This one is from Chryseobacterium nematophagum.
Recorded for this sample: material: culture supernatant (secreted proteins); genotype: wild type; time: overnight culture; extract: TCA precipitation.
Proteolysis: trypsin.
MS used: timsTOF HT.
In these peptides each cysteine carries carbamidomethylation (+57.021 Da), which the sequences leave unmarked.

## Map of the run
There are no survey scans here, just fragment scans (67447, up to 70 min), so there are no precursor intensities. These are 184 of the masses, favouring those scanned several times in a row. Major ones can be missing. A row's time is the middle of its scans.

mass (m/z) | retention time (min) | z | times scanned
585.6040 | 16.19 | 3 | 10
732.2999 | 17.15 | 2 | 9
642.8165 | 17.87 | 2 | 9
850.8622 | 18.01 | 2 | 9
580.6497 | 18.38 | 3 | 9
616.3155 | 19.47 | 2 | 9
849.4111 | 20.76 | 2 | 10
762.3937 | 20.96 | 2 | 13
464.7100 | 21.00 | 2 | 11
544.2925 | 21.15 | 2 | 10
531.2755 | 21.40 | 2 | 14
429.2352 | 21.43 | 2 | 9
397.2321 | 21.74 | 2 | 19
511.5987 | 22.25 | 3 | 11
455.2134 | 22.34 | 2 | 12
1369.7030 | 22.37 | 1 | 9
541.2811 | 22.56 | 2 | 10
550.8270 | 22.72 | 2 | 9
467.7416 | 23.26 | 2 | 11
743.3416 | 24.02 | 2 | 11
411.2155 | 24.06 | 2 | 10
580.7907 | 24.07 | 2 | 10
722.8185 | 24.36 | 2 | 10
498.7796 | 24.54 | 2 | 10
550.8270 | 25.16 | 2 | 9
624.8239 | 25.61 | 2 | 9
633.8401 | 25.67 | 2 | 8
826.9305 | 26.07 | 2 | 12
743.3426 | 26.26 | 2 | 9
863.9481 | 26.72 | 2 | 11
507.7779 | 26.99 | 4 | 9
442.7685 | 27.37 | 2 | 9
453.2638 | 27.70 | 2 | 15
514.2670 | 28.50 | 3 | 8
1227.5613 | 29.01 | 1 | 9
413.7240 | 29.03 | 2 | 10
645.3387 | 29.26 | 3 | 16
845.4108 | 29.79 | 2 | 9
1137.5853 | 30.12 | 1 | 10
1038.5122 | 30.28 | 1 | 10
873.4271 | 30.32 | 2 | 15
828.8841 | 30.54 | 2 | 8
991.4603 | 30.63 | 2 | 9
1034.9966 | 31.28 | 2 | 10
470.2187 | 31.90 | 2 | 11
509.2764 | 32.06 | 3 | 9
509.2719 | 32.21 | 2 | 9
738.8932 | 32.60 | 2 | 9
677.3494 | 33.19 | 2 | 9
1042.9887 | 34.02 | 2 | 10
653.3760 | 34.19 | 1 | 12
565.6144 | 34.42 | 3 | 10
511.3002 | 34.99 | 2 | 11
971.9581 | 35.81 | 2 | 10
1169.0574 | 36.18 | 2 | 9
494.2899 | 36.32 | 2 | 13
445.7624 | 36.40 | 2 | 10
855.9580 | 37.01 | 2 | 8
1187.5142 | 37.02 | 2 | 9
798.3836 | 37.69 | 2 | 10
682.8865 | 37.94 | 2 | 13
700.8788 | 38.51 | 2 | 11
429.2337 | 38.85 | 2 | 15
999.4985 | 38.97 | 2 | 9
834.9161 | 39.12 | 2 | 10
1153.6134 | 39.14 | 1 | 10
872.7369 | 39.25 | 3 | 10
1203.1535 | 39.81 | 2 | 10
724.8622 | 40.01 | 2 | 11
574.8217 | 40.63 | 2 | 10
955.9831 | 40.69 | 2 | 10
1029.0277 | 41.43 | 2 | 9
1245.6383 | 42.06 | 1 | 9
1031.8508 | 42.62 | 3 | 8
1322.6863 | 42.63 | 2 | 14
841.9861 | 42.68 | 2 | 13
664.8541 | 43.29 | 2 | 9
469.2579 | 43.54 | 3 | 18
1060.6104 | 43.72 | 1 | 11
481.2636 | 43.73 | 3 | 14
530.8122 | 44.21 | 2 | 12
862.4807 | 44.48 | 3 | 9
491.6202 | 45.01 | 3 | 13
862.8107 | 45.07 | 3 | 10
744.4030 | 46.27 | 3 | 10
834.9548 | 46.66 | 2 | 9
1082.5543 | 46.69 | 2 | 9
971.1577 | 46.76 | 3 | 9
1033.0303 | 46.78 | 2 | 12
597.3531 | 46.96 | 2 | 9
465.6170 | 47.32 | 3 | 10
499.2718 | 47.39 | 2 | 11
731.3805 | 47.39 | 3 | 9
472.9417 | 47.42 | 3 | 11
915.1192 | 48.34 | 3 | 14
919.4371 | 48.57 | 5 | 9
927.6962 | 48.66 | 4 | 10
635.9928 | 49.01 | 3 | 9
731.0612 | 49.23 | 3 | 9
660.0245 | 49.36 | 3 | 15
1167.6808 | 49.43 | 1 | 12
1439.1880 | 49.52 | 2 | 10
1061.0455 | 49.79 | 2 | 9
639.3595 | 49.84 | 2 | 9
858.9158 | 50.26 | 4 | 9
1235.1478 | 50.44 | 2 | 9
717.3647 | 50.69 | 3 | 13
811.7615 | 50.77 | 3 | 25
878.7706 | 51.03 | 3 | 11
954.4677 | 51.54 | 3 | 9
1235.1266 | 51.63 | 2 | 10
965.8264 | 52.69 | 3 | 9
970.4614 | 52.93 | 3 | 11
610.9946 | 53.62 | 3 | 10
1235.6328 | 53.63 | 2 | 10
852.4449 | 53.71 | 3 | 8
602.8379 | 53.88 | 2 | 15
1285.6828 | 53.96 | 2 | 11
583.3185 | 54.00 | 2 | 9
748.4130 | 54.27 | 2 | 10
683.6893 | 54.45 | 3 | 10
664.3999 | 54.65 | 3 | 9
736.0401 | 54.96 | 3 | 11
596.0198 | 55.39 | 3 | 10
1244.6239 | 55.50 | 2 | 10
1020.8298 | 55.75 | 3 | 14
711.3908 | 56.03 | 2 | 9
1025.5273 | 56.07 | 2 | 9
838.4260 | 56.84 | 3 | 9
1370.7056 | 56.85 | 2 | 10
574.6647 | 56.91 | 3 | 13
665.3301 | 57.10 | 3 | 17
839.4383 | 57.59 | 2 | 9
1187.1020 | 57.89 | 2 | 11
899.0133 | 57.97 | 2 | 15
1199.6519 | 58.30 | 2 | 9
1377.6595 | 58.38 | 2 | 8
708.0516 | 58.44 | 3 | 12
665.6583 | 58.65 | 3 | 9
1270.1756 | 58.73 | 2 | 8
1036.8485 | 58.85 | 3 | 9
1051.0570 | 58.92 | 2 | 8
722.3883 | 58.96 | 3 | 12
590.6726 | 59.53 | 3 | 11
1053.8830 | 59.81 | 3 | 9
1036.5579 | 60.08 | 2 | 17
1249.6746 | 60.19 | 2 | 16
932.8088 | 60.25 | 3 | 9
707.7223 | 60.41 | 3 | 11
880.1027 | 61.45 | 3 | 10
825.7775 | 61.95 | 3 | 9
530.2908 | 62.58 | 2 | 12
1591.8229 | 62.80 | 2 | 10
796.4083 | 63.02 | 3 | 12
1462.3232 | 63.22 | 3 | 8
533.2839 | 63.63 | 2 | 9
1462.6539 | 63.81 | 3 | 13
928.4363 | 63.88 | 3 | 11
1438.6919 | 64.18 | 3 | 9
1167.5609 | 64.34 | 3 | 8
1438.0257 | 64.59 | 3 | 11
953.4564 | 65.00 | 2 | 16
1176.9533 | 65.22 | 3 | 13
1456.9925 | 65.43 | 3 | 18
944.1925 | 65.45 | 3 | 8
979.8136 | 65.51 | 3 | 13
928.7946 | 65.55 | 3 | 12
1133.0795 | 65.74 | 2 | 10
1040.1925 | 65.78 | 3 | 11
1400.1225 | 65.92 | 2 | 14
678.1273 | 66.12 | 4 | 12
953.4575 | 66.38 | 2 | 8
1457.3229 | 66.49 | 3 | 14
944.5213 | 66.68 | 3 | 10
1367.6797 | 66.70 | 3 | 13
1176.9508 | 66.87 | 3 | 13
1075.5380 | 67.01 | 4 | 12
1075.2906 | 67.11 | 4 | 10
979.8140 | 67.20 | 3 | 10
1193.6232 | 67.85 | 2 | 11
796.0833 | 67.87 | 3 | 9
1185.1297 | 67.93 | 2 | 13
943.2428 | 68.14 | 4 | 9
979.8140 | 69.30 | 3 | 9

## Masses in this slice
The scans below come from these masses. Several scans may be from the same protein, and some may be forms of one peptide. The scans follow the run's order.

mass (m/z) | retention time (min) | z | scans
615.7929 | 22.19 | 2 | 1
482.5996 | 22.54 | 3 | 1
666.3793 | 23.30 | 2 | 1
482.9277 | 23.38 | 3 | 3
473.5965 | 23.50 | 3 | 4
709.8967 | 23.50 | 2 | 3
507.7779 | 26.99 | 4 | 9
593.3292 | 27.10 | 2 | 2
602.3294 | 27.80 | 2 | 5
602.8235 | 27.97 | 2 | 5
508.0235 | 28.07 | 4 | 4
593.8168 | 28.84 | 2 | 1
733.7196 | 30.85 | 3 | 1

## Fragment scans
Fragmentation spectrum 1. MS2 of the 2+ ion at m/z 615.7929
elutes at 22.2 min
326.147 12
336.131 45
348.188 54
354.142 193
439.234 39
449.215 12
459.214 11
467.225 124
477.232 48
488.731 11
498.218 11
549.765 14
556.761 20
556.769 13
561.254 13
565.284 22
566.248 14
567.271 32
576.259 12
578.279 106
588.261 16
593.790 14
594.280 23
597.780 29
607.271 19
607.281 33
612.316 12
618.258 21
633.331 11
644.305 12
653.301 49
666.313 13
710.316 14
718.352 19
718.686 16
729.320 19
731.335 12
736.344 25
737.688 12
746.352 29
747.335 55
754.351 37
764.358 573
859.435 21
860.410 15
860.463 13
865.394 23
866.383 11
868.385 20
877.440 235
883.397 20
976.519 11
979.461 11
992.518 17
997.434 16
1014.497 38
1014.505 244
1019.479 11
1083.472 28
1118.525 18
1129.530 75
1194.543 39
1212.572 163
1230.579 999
Interpretation: TDHIWTENSK (prob. 0.99)
From: T9SS C-terminal target domain-containing protein (D1632_11050, A0A3M7LD22)
Marked peaks: 348.188 (y3), 477.232 (y4), 578.279 (y5), 764.358 (y6), 877.440 (y7), 1014.497 (y8), 1129.530 (y9), 354.142 (b3), 467.225 (b4), 653.301 (b5), 754.351 (b6), 883.397 (b7), 997.434 (b8), 459.214 (y4-H2O), 561.254 (y5-NH3), 746.352 (y6-H2O), 747.335 (y6-NH3), 859.435 (y7-H2O), 860.410 (y7-NH3), 556.761 (y9-NH3²⁺), 336.131 (b3-H2O), 449.215 (b4-H2O), 736.344 (b6-H2O), 865.394 (b7-H2O), 326.147 (a3), 607.281 (precursor-NH3²⁺), 1230.579 (precursor)

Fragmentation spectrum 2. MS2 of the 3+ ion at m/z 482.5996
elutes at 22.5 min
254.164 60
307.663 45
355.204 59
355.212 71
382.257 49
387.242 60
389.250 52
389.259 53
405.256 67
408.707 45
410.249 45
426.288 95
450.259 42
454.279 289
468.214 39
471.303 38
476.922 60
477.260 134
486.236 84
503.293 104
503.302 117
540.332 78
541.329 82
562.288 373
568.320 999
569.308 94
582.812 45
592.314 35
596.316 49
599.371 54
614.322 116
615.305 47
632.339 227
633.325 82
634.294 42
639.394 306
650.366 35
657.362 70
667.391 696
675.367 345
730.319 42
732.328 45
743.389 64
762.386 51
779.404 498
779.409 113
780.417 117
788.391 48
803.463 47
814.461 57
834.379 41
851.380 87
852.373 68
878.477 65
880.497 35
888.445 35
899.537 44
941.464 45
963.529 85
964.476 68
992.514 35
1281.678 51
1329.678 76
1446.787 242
Interpretation: RPTVNVFENKNK (prob. 0.99)
From: T9SS C-terminal target domain-containing protein (D1632_11050, A0A3M7LD22)
Marked peaks: 389.250 (y3), 503.293 (y4), 632.339 (y5), 779.404 (y6), 878.477 (y7), 992.514 (y8), 254.164 (b2), 355.212 (b3), 454.279 (b4), 568.320 (b5), 667.391 (b6), 814.461 (b7), 614.322 (y5-H2O), 615.305 (y5-NH3), 307.663 (y5-H2O²⁺), 762.386 (y6-NH3), 650.366 (b6-NH3), 1281.678 (b11-H2O), 639.394 (a6), 476.922 (precursor-NH3³⁺), 486.236 (internal-ENKN)

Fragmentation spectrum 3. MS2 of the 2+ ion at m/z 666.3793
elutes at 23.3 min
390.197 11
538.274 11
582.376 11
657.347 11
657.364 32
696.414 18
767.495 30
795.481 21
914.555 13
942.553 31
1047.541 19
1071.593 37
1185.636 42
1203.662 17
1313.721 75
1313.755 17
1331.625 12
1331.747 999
Interpretation: KRPTVNVFENK (prob. 0.99)
From: T9SS C-terminal target domain-containing protein (D1632_11050, A0A3M7LD22)
Marked peaks: 390.197 (y3), 1047.541 (y9), 582.376 (b5), 696.414 (b6), 795.481 (b7), 942.553 (b8), 1071.593 (b9), 1185.636 (b10), 914.555 (a8), 657.364 (precursor-H2O²⁺), 1331.747 (precursor)

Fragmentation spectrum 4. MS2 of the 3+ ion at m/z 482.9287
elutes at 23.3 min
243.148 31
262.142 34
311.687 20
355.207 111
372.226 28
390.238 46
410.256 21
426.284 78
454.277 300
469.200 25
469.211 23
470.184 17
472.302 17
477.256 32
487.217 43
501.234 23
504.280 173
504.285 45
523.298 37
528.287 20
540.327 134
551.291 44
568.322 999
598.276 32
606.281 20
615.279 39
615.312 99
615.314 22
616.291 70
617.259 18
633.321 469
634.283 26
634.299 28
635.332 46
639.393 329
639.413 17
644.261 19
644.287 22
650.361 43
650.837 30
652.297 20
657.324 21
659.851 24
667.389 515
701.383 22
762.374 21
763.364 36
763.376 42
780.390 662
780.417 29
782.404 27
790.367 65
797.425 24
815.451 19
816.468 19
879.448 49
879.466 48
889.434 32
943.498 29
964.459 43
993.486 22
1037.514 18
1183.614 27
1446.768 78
Compared with scan 2, the neutral mass is about 0.99 Da heavier. Recurring here: that scan's b3, b4, b5 and b6. Shifted by that mass: that scan's y3 to 390.238, y4 to 504.280, y5 to 633.321, y6 to 780.390, y7 to 879.466.
Interpretation: RPTVNVFENKN[Deamidated]K (prob. 0.95)
From: T9SS C-terminal target domain-containing protein (D1632_11050, A0A3M7LD22)
Marked peaks: 262.142 (y2), 390.238 (y3), 504.280 (y4), 633.321 (y5), 780.390 (y6), 879.466 (y7), 993.486 (y8), 355.207 (b3), 454.277 (b4), 568.322 (b5), 667.389 (b6), 943.498 (b8), 650.837 (b11²⁺), 372.226 (y3-H2O), 615.312 (y5-H2O), 616.291 (y5-NH3), 762.374 (y6-H2O), 763.364 (y6-NH3), 551.291 (b5-NH3), 650.361 (b6-NH3), 797.425 (b7-NH3), 426.284 (a4), 540.327 (a5), 639.393 (a6), 477.256 (precursor-NH3³⁺), 1446.768 (precursor), 487.217 (internal-ENKN[Deamidated])

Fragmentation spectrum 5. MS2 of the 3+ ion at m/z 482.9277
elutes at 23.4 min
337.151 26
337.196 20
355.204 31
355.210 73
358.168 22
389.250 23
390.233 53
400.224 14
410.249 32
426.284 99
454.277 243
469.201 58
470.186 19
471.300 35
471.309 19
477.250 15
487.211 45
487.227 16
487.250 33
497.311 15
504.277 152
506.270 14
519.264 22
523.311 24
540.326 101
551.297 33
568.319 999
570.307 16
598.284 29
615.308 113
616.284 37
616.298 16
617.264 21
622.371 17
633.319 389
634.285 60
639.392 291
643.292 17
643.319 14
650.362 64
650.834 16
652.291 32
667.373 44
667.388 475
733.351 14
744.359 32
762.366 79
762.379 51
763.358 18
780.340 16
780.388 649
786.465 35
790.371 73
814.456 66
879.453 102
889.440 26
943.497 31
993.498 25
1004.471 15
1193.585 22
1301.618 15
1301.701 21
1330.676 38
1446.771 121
The same precursor as scan 4 and at about the same time. Recurring here: that scan's b8, b11²⁺, y3, y4, y5, y6, y7 and y8.
Interpretation: RPTVNVFENKN[Deamidated]K (prob. 0.75) / RPTVNVFEN[Deamidated]KNK (prob. 0.15)
From: T9SS C-terminal target domain-containing protein (D1632_11050, A0A3M7LD22)
Marked peaks (top candidate): 390.233 (y3), 504.277 (y4), 633.319 (y5), 780.388 (y6), 879.453 (y7), 993.498 (y8), 355.210 (b3), 454.277 (b4), 568.319 (b5), 667.388 (b6), 814.456 (b7), 943.497 (b8), 650.834 (b11²⁺), 487.250 (y4-NH3), 615.308 (y5-H2O), 616.298 (y5-NH3), 762.379 (y6-H2O), 763.358 (y6-NH3), 337.196 (b3-H2O), 551.297 (b5-NH3), 650.362 (b6-NH3), 426.284 (a4), 540.326 (a5), 639.392 (a6), 786.465 (a7), 477.250 (precursor-NH3³⁺), 1446.771 (precursor), 358.168 (internal-NKN[Deamidated]), 487.211 (internal-ENKN[Deamidated])

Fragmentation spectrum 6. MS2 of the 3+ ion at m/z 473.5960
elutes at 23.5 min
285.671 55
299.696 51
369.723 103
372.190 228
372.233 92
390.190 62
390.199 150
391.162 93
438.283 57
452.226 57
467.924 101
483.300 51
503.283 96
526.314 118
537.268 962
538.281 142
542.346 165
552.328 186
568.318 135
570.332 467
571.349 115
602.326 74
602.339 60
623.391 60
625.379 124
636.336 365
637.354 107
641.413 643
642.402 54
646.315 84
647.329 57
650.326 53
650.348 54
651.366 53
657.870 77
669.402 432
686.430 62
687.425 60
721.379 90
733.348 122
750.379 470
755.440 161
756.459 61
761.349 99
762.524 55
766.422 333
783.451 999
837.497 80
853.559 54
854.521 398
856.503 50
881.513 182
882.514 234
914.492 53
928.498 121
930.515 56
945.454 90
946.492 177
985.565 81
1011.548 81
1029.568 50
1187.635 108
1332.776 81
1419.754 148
Compared with scan 3, this peptide measures about 87.02 Da heavier. Recurring here: that scan's y3. Moved by the same mass: scan 3's b5 to 669.402 (b6 here), b6 to 783.451 (b7 here), b7 to 882.514 (b8 here), b8 to 1029.568 (b9 here).
Interpretation: SKRPTVNVFENK (prob. 0.99)
From: T9SS C-terminal target domain-containing protein (D1632_11050, A0A3M7LD22)
Marked peaks: 390.199 (y3), 537.268 (y4), 636.336 (y5), 750.379 (y6), 602.326 (y10²⁺), 372.233 (b3), 570.332 (b5), 285.671 (b5²⁺), 669.402 (b6), 783.451 (b7), 882.514 (b8), 1029.568 (b9), 372.190 (y3-H2O), 733.348 (y6-NH3), 657.870 (y11-NH3²⁺), 552.328 (b5-H2O), 766.422 (b7-NH3), 854.521 (a8), 467.924 (precursor-NH3³⁺), 391.162 (internal-FEN), 483.300 (internal-KRPT)

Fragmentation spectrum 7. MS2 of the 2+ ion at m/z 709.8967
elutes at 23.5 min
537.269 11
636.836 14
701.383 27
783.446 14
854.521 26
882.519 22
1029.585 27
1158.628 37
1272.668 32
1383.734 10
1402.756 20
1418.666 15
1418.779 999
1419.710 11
Same neutral mass as scan 6, at another charge and at about the same time. Shared peaks include scan 6's b7, b8, b9 and y4.
Interpretation: SKRPTVNVFENK (prob. 0.90)
From: T9SS C-terminal target domain-containing protein (D1632_11050, A0A3M7LD22)
Marked peaks: 537.269 (y4), 783.446 (b7), 882.519 (b8), 1029.585 (b9), 1158.628 (b10), 1272.668 (b11), 636.836 (b11²⁺), 854.521 (a8), 701.383 (precursor-NH3²⁺), 1418.779 (precursor)

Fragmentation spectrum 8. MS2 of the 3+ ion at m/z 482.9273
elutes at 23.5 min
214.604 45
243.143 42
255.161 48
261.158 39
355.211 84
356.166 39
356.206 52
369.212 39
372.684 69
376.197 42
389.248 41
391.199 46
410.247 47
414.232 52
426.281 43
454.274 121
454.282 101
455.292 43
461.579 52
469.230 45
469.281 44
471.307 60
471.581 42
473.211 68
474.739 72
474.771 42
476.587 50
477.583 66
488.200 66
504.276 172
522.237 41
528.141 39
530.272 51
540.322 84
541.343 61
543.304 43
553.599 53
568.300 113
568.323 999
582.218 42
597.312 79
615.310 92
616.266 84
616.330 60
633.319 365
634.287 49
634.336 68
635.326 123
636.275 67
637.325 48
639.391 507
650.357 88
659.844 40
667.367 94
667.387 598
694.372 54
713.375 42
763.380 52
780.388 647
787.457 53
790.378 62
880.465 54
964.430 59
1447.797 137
Same precursor as scan 4 and at about the same time. A modification may sit on another residue here, which would move the fragments between the two sites. Shared peaks include that scan's b3, b4, b5, b6, y4, y5 and y6.
Interpretation: RPTVNVFEN[Deamidated]KNK (prob. 0.98)
From: T9SS C-terminal target domain-containing protein (D1632_11050, A0A3M7LD22)
Marked peaks: 261.158 (y2), 389.248 (y3), 504.276 (y4), 633.319 (y5), 780.388 (y6), 597.312 (y10²⁺), 355.211 (b3), 454.274 (b4), 568.323 (b5), 667.387 (b6), 243.143 (y2-H2O), 615.310 (y5-H2O), 637.325 (y11-NH3²⁺), 650.357 (b6-NH3), 426.281 (a4), 540.322 (a5), 639.391 (a6), 414.232 (internal-TVNV)

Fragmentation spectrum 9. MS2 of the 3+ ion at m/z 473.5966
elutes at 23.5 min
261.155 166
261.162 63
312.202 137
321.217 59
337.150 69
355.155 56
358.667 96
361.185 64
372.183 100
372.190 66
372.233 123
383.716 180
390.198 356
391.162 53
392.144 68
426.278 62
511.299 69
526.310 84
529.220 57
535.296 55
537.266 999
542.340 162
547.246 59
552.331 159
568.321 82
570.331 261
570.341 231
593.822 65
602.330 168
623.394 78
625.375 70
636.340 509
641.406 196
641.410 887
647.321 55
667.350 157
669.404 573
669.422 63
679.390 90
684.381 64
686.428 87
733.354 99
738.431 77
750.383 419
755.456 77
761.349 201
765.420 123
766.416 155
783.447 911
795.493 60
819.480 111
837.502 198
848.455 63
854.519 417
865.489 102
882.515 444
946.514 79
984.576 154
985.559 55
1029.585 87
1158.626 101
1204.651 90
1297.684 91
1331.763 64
The same precursor as scan 6 and at about the same time. Recurring here: scan 6's b7, b8, b9, y3, y4, y5, y6 and y10²⁺.
Interpretation: SKRPTVNVFENK (prob. 0.99)
From: T9SS C-terminal target domain-containing protein (D1632_11050, A0A3M7LD22)
Marked peaks: 261.155 (y2), 390.198 (y3), 537.266 (y4), 636.340 (y5), 750.383 (y6), 602.330 (y10²⁺), 372.233 (b3), 570.331 (b5), 669.404 (b6), 783.447 (b7), 882.515 (b8), 1029.585 (b9), 1158.626 (b10), 372.190 (y3-H2O), 733.354 (y6-NH3), 552.331 (b5-H2O), 766.416 (b7-NH3), 383.716 (b7-NH3²⁺), 865.489 (b8-NH3), 542.340 (a5), 641.410 (a6), 755.456 (a7), 854.519 (a8), 361.185 (internal-NVF), 391.162 (internal-FEN)

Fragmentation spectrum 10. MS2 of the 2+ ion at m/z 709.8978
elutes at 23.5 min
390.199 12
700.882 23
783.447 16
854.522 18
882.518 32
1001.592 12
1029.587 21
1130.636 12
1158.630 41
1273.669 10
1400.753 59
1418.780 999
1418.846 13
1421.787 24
The same precursor as scan 7 and at about the same time. The peaks in common include scan 7's b7, b8, b9 and b10.
Interpretation: SKRPTVNVFENK (prob. 0.90)
From: T9SS C-terminal target domain-containing protein (D1632_11050, A0A3M7LD22)
Marked peaks: 390.199 (y3), 783.447 (b7), 882.518 (b8), 1029.587 (b9), 1158.630 (b10), 854.522 (a8), 1001.592 (a9), 1130.636 (a10), 700.882 (precursor-H2O²⁺), 1418.780 (precursor)

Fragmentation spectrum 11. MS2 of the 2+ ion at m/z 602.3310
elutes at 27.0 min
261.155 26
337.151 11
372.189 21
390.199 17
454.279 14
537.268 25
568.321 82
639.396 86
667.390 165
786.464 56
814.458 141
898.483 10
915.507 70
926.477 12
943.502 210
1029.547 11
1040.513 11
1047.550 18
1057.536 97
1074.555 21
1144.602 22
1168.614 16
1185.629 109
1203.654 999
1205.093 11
Relative to scan 3, the neutral mass is about 128.10 Da lighter. Recurring here: scan 3's y3 and y9. Shifted by that mass: that scan's b5 to 454.279 (b4 here), b6 to 568.321 (b5 here), b7 to 667.390 (b6 here), b8 to 814.458 (b7 here), b9 to 943.502 (b8 here).
Interpretation: RPTVNVFENK (prob. 0.99)
From: T9SS C-terminal target domain-containing protein (D1632_11050, A0A3M7LD22)
Marked peaks: 261.155 (y2), 390.199 (y3), 537.268 (y4), 1047.550 (y9), 454.279 (b4), 568.321 (b5), 667.390 (b6), 814.458 (b7), 943.502 (b8), 1057.536 (b9), 372.189 (y3-H2O), 1029.547 (y9-H2O), 926.477 (b8-NH3), 1040.513 (b9-NH3), 639.396 (a6), 786.464 (a7), 915.507 (a8), 1203.654 (precursor)

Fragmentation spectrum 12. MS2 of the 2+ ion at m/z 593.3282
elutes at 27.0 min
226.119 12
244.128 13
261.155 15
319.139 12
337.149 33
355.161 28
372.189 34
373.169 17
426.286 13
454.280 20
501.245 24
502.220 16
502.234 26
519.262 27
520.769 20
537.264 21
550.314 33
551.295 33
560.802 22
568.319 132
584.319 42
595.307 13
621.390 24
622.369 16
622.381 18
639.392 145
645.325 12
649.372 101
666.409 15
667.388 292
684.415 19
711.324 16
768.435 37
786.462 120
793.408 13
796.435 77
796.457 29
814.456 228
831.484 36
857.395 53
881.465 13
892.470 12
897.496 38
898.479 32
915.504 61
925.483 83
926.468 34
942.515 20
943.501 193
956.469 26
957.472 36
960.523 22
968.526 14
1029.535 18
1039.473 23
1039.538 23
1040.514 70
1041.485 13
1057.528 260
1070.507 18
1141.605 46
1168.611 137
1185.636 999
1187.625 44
Against scan 11, this peptide measures about 18.01 Da lighter. The peaks in common include scan 11's b4, b5, b6, b7 and y2. Shifted by that mass: scan 11's b8 to 925.483, b9 to 1039.538, y3 to 372.189, y4 to 519.262, y9 to 1029.535.
Interpretation: RPTVNVFE[Dehydrated]NK (prob. 0.80)
From: T9SS C-terminal target domain-containing protein (D1632_11050, A0A3M7LD22), if the peptide is right
Marked peaks: 261.155 (y2), 372.189 (y3), 519.262 (y4), 1029.535 (y9), 454.280 (b4), 568.319 (b5), 667.388 (b6), 814.456 (b7), 925.483 (b8), 1039.538 (b9), 244.128 (y2-NH3), 355.161 (y3-NH3), 501.245 (y4-H2O), 502.234 (y4-NH3), 550.314 (b5-H2O), 551.295 (b5-NH3), 649.372 (b6-H2O), 796.457 (b7-H2O), 639.392 (a6), 786.462 (a7), 897.496 (a8), 584.319 (precursor-H2O²⁺), 1185.636 (precursor)

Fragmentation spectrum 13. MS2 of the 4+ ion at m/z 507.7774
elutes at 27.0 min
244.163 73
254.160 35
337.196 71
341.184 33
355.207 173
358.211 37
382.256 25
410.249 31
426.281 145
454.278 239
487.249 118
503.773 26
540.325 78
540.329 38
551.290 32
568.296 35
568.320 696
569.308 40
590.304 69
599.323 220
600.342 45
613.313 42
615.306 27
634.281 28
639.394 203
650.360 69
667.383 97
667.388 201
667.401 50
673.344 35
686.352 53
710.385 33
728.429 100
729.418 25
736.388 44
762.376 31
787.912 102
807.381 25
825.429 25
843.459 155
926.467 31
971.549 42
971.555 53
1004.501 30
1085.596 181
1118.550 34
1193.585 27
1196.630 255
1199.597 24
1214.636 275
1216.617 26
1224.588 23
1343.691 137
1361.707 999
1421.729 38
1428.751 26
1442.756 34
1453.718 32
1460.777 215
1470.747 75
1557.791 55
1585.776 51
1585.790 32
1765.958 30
Compared with scan 4, the neutral mass is about 581.32 Da heavier. Shared peaks include scan 4's b3, b4, b5 and b6. Moved by the same mass: that scan's y2 to 843.459 (y7 here), y3 to 971.555 (y8 here), y4 to 1085.596 (y9 here), y5 to 1214.636 (y10 here), y6 to 1361.707 (y11 here).
Interpretation: RPTVNVFENKN[Deamidated]KIENPK (prob. 0.98)
From: T9SS C-terminal target domain-containing protein (D1632_11050, A0A3M7LD22)
Marked peaks: 244.163 (y2), 358.211 (y3), 487.249 (y4), 600.342 (y5), 728.429 (y6), 843.459 (y7), 971.555 (y8), 1085.596 (y9), 1214.636 (y10), 1361.707 (y11), 1460.777 (y12), 787.912 (y13²⁺), 254.160 (b2), 355.207 (b3), 454.278 (b4), 568.320 (b5), 667.388 (b6), 1428.751 (b12), 341.184 (y3-NH3), 1196.630 (y10-H2O), 1343.691 (y11-H2O), 1442.756 (y12-H2O), 1557.791 (y13-NH3), 337.196 (b3-H2O), 551.290 (b5-NH3), 650.360 (b6-NH3), 926.467 (b8-NH3), 426.281 (a4), 540.325 (a5), 639.394 (a6)

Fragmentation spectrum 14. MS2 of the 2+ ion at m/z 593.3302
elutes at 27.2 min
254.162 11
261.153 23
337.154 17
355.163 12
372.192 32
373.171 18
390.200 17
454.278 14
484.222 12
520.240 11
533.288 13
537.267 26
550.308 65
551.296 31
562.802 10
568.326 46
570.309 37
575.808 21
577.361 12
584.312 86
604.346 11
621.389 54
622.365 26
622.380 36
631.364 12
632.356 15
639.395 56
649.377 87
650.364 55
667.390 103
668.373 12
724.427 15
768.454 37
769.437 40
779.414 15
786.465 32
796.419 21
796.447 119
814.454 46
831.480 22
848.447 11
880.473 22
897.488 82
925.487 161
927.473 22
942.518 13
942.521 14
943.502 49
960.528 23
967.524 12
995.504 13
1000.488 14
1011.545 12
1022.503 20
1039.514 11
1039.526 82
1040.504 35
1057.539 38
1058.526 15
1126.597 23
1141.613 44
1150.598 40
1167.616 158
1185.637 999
Interpretation: none found

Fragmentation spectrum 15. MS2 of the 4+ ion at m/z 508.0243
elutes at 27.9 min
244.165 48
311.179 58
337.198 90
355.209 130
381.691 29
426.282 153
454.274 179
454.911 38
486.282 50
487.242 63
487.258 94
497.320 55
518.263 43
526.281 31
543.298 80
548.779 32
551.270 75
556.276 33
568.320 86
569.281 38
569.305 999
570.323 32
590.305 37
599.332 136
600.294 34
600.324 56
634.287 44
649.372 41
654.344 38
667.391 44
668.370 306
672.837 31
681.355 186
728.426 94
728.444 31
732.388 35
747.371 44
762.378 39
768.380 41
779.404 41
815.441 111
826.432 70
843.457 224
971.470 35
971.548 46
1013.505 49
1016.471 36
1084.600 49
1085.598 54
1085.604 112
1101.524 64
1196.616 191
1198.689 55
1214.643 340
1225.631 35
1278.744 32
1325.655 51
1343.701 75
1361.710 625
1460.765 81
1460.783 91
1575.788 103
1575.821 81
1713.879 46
Compared with scan 13, this peptide measures about 0.99 Da heavier. Recurring here: that scan's y4, y6, y7, y8, y9, y10, y11 and y12. Moved by the same mass: that scan's b5 to 569.305, b6 to 668.370.
Interpretation: RPTVN[Deamidated]VFENKN[Deamidated]KIENPK (prob. 0.98)
From: T9SS C-terminal target domain-containing protein (D1632_11050, A0A3M7LD22)
Marked peaks: 244.165 (y2), 487.258 (y4), 600.324 (y5), 728.426 (y6), 843.457 (y7), 971.548 (y8), 486.282 (y8²⁺), 1085.598 (y9), 543.298 (y9²⁺), 1214.643 (y10), 1361.710 (y11), 681.355 (y11²⁺), 1460.783 (y12), 1575.788 (y13), 355.209 (b3), 454.274 (b4), 569.305 (b5), 668.370 (b6), 815.441 (b7), 826.432 (y7-NH3), 1196.616 (y10-H2O), 1343.701 (y11-H2O), 672.837 (y11-NH3²⁺), 779.404 (y13-H2O²⁺), 337.198 (b3-H2O), 426.282 (a4)

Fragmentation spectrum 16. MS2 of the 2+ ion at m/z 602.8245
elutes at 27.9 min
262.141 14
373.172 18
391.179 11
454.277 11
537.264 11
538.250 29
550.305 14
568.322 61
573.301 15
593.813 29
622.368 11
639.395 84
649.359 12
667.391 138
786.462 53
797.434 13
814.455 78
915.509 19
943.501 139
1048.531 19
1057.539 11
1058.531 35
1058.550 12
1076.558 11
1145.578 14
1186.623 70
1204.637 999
Relative to scan 11, the neutral mass is about 0.99 Da heavier. Shared peaks include scan 11's b4, b5, b6, b7 and b8. Shifted by that mass: that scan's b9 to 1058.531, y2 to 262.141, y3 to 391.179, y4 to 538.250, y9 to 1048.531.
Interpretation: RPTVNVFEN[Deamidated]K (prob. 0.99)
From: T9SS C-terminal target domain-containing protein (D1632_11050, A0A3M7LD22)
Marked peaks: 262.141 (y2), 391.179 (y3), 538.250 (y4), 1048.531 (y9), 454.277 (b4), 568.322 (b5), 667.391 (b6), 814.455 (b7), 943.501 (b8), 1058.531 (b9), 373.172 (y3-H2O), 550.305 (b5-H2O), 797.434 (b7-NH3), 639.395 (a6), 786.462 (a7), 915.509 (a8), 593.813 (precursor-H2O²⁺), 1204.637 (precursor)

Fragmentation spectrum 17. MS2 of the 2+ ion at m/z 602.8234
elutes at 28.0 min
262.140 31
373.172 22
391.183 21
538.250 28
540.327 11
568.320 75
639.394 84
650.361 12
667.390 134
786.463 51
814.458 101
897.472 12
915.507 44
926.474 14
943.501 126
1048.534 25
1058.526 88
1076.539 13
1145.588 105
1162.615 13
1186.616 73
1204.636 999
Same precursor as scan 16 and at about the same time. The peaks in common include that scan's b6, b7, b8, b9, y2, y3, y4 and y9.
Interpretation: RPTVNVFEN[Deamidated]K (prob. 0.99)
From: T9SS C-terminal target domain-containing protein (D1632_11050, A0A3M7LD22)
Marked peaks: 262.140 (y2), 391.183 (y3), 538.250 (y4), 1048.534 (y9), 568.320 (b5), 667.390 (b6), 814.458 (b7), 943.501 (b8), 1058.526 (b9), 373.172 (y3-H2O), 650.361 (b6-NH3), 926.474 (b8-NH3), 540.327 (a5), 639.394 (a6), 786.463 (a7), 915.507 (a8), 1204.636 (precursor)

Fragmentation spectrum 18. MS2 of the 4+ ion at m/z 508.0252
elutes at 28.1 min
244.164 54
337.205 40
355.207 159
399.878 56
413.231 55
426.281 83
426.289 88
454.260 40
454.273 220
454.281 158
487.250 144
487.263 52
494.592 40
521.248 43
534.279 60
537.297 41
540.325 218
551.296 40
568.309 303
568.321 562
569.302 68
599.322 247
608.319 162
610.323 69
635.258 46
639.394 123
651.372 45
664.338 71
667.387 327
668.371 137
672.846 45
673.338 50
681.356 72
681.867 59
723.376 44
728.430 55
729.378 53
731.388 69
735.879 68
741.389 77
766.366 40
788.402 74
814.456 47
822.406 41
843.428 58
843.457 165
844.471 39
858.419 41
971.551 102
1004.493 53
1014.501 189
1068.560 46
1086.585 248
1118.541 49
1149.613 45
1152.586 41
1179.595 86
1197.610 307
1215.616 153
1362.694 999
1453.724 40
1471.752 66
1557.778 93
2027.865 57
The same precursor as scan 15 and at about the same time. A modification may sit on another residue here, which would move the fragments between the two sites. The peaks in common include scan 15's b3, b4, y2, y4, y6, y7 and y8.
Interpretation: RPTVNVFEN[Deamidated]KN[Deamidated]KIENPK (prob. 0.98)
From: T9SS C-terminal target domain-containing protein (D1632_11050, A0A3M7LD22)
Marked peaks: 244.164 (y2), 487.250 (y4), 728.430 (y6), 843.457 (y7), 971.551 (y8), 1086.585 (y9), 1215.616 (y10), 608.319 (y10²⁺), 1362.694 (y11), 731.388 (y12²⁺), 788.402 (y13²⁺), 355.207 (b3), 454.273 (b4), 568.321 (b5), 667.387 (b6), 814.456 (b7), 413.231 (y7-H2O²⁺), 1068.560 (y9-H2O), 1197.610 (y10-H2O), 672.846 (y11-H2O²⁺), 673.338 (y11-NH3²⁺), 1557.778 (y13-H2O), 337.205 (b3-H2O), 551.296 (b5-NH3), 521.248 (b9-NH3²⁺), 426.281 (a4), 540.325 (a5), 639.394 (a6)

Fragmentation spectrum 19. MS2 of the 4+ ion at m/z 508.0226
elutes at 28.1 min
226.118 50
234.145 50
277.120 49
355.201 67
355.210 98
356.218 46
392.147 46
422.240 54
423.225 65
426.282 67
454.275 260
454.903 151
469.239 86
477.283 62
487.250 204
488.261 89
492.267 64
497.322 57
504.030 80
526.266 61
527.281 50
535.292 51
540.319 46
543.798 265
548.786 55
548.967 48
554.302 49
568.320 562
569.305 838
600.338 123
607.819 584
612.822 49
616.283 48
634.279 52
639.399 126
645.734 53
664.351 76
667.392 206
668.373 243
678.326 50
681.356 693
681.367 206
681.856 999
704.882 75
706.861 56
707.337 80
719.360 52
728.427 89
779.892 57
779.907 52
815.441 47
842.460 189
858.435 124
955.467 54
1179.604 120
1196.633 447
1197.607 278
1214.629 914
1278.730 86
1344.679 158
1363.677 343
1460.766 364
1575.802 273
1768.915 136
The same precursor as scan 15 and at about the same time. A modification may sit on another residue here, which would move the fragments between the two sites. The peaks in common include that scan's b7, y4, y5, y6, y10, y11²⁺, y12 and y13.
Interpretation: RPTVN[Deamidated]VFEN[Deamidated]KNKIENPK (prob. 0.80) / RPTVN[Deamidated]VFENKN[Deamidated]KIENPK (prob. 0.15)
From: T9SS C-terminal target domain-containing protein (D1632_11050, A0A3M7LD22)
Marked peaks (top candidate): 487.250 (y4), 600.338 (y5), 728.427 (y6), 842.460 (y7), 1214.629 (y10), 607.819 (y10²⁺), 681.356 (y11²⁺), 1460.766 (y12), 1575.802 (y13), 355.210 (b3), 454.275 (b4), 569.305 (b5), 668.373 (b6), 815.441 (b7), 469.239 (y4-H2O), 477.283 (y8-NH3²⁺), 1196.633 (y10-H2O), 1197.607 (y10-NH3), 1344.679 (y11-NH3), 779.892 (y13-NH3²⁺), 706.861 (b12-NH3²⁺), 1768.915 (b15-NH3), 426.282 (a4), 277.120 (internal-FE), 392.147 (internal-FEN[Deamidated]), 681.856 (y11²⁺ iso1)

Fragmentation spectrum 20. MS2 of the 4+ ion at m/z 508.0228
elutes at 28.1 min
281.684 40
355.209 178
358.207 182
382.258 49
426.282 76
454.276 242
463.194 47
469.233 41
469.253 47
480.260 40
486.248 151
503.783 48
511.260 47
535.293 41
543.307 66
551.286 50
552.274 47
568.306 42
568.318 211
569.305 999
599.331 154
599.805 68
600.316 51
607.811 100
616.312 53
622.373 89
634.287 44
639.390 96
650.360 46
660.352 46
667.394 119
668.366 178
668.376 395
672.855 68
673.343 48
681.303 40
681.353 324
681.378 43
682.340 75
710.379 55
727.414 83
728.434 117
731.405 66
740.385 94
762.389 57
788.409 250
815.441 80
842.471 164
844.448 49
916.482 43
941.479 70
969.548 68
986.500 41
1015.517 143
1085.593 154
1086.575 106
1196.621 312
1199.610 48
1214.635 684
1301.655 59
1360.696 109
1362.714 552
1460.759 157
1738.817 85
Same precursor as scan 15 and at about the same time. A modification may sit on another residue here, which would move the fragments between the two sites. The peaks in common include scan 15's b6, b7, y6, y9, y9²⁺, y10, y11²⁺ and y12.
Interpretation: RPTVN[Deamidated]VFEN[Deamidated]KNKIENPK (prob. 0.98)
From: T9SS C-terminal target domain-containing protein (D1632_11050, A0A3M7LD22)
Marked peaks: 358.207 (y3), 728.434 (y6), 842.471 (y7), 1085.593 (y9), 543.307 (y9²⁺), 1214.635 (y10), 607.811 (y10²⁺), 681.353 (y11²⁺), 1460.759 (y12), 788.409 (y13²⁺), 355.209 (b3), 454.276 (b4), 569.305 (b5), 668.376 (b6), 815.441 (b7), 1301.655 (b11), 469.233 (y4-H2O), 1196.621 (y10-H2O), 672.855 (y11-NH3²⁺), 551.286 (b5-H2O), 552.274 (b5-NH3), 650.360 (b6-H2O), 426.282 (a4)

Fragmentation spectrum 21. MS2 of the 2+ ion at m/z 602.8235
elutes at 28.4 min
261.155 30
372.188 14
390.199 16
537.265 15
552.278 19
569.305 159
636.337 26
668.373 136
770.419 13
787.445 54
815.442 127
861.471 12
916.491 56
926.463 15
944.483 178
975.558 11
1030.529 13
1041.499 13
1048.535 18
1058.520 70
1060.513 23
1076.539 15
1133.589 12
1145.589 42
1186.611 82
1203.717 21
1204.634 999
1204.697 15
Compared with scan 11, this peptide measures about 0.98 Da heavier. The peaks in common include that scan's y2, y3 and y4. Moved by the same mass: that scan's b5 to 569.305, b6 to 668.373, b7 to 815.442, b8 to 944.483, b9 to 1058.520.
Interpretation: RPTVN[Deamidated]VFENK (prob. 0.95)
From: T9SS C-terminal target domain-containing protein (D1632_11050, A0A3M7LD22)
Marked peaks: 261.155 (y2), 390.199 (y3), 537.265 (y4), 636.337 (y5), 1048.535 (y9), 569.305 (b5), 668.373 (b6), 815.442 (b7), 944.483 (b8), 1058.520 (b9), 372.188 (y3-H2O), 1030.529 (y9-H2O), 552.278 (b5-NH3), 1041.499 (b9-NH3), 787.445 (a7), 916.491 (a8), 1204.634 (precursor)

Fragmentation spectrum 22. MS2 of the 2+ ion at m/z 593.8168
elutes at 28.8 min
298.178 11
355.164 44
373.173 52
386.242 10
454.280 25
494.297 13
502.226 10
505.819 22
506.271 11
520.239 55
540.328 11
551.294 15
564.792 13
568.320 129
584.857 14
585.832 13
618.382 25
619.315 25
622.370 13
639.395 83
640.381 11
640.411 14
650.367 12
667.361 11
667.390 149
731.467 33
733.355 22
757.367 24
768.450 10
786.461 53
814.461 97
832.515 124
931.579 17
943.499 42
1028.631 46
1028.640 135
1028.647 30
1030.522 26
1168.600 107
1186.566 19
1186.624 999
Compared with scan 11, the neutral mass is about 17.03 Da lighter. Recurring here: scan 11's b4, b5, b6, b7 and b8. Moved by the same mass: scan 11's y3 to 373.173, y4 to 520.239, y9 to 1030.522.
Interpretation: RPTVNVFEN[Ammonia-loss]K (prob. 0.75)
From: T9SS C-terminal target domain-containing protein (D1632_11050, A0A3M7LD22), if the peptide is right
Marked peaks: 373.173 (y3), 520.239 (y4), 619.315 (y5), 733.355 (y6), 1030.522 (y9), 454.280 (b4), 568.320 (b5), 667.390 (b6), 814.461 (b7), 943.499 (b8), 355.164 (y3-H2O), 502.226 (y4-H2O), 551.294 (b5-NH3), 650.367 (b6-NH3), 540.328 (a5), 639.395 (a6), 786.461 (a7), 1186.624 (precursor), 298.178 (internal-PTV)

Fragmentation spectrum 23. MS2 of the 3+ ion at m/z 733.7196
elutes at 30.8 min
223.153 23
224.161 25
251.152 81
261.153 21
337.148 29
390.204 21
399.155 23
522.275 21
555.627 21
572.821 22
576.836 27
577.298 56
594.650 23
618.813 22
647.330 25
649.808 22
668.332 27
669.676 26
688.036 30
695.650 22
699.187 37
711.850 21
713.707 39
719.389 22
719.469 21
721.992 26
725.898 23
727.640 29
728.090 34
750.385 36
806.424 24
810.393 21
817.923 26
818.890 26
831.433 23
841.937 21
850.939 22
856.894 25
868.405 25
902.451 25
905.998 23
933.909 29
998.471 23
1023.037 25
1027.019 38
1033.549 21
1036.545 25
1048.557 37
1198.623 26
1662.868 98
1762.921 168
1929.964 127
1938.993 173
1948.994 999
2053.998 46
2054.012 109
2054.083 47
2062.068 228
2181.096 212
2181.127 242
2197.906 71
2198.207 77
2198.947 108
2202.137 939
Compared with scan 10, this peptide measures about 780.36 Da heavier. Shared peaks include scan 10's y3. Shifted by that mass: scan 10's b8 to 1662.868 (b14 here), b10 to 1938.993 (b16 here).
Interpretation: HIWTENSKRPTVNVFENK (prob. 0.99)
From: T9SS C-terminal target domain-containing protein (D1632_11050, A0A3M7LD22)
Marked peaks: 261.153 (y2), 390.204 (y3), 750.385 (y6), 831.433 (y14²⁺), 1762.921 (y15), 1948.994 (y16), 2062.068 (y17), 688.036 (y17³⁺), 251.152 (b2), 868.405 (b7), 1662.868 (b14), 1938.993 (b16), 1027.019 (b17²⁺), 1023.037 (y17-NH3²⁺), 223.153 (a2)

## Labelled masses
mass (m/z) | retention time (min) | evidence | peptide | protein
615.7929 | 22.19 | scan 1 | TDHIWTENSK | T9SS C-terminal target domain-containing protein (A0A3M7LD22)
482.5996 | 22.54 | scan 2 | RPTVNVFENKNK | T9SS C-terminal target domain-containing protein (A0A3M7LD22)
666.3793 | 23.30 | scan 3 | KRPTVNVFENK | T9SS C-terminal target domain-containing protein (A0A3M7LD22)
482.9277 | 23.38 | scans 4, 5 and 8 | RPTVNVFEN[Deamidated]KNK | T9SS C-terminal target domain-containing protein (A0A3M7LD22)
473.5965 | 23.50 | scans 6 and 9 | SKRPTVNVFENK | T9SS C-terminal target domain-containing protein (A0A3M7LD22)
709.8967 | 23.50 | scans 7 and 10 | SKRPTVNVFENK | T9SS C-terminal target domain-containing protein (A0A3M7LD22)
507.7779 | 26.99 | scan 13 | RPTVNVFENKN[Deamidated]KIENPK | T9SS C-terminal target domain-containing protein (A0A3M7LD22)
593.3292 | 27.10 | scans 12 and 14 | RPTVNVFE[Dehydrated]NK (uncertain) | T9SS C-terminal target domain-containing protein (A0A3M7LD22), if the peptide is right
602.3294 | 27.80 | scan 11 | RPTVNVFENK | T9SS C-terminal target domain-containing protein (A0A3M7LD22)
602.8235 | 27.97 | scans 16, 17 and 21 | RPTVNVFEN[Deamidated]K | T9SS C-terminal target domain-containing protein (A0A3M7LD22)
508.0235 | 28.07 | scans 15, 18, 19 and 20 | RPTVNVFEN[Deamidated]KN[Deamidated]KIENPK | T9SS C-terminal target domain-containing protein (A0A3M7LD22)
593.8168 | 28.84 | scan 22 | RPTVNVFEN[Ammonia-loss]K (uncertain) | T9SS C-terminal target domain-containing protein (A0A3M7LD22), if the peptide is right
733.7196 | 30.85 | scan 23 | HIWTENSKRPTVNVFENK | T9SS C-terminal target domain-containing protein (A0A3M7LD22)

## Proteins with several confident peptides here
- Scans 1, 2, 3, 4, 5, 6, 7, 8, 9, 10, 11, 13, 15, 16, 17, 18, 19, 20, 21 and 23: 7 peptides of T9SS C-terminal target domain-containing protein (D1632_11050, A0A3M7LD22). These scans cover residues 21-47 of its 975 residues. Scans 12 and 22 may belong here too.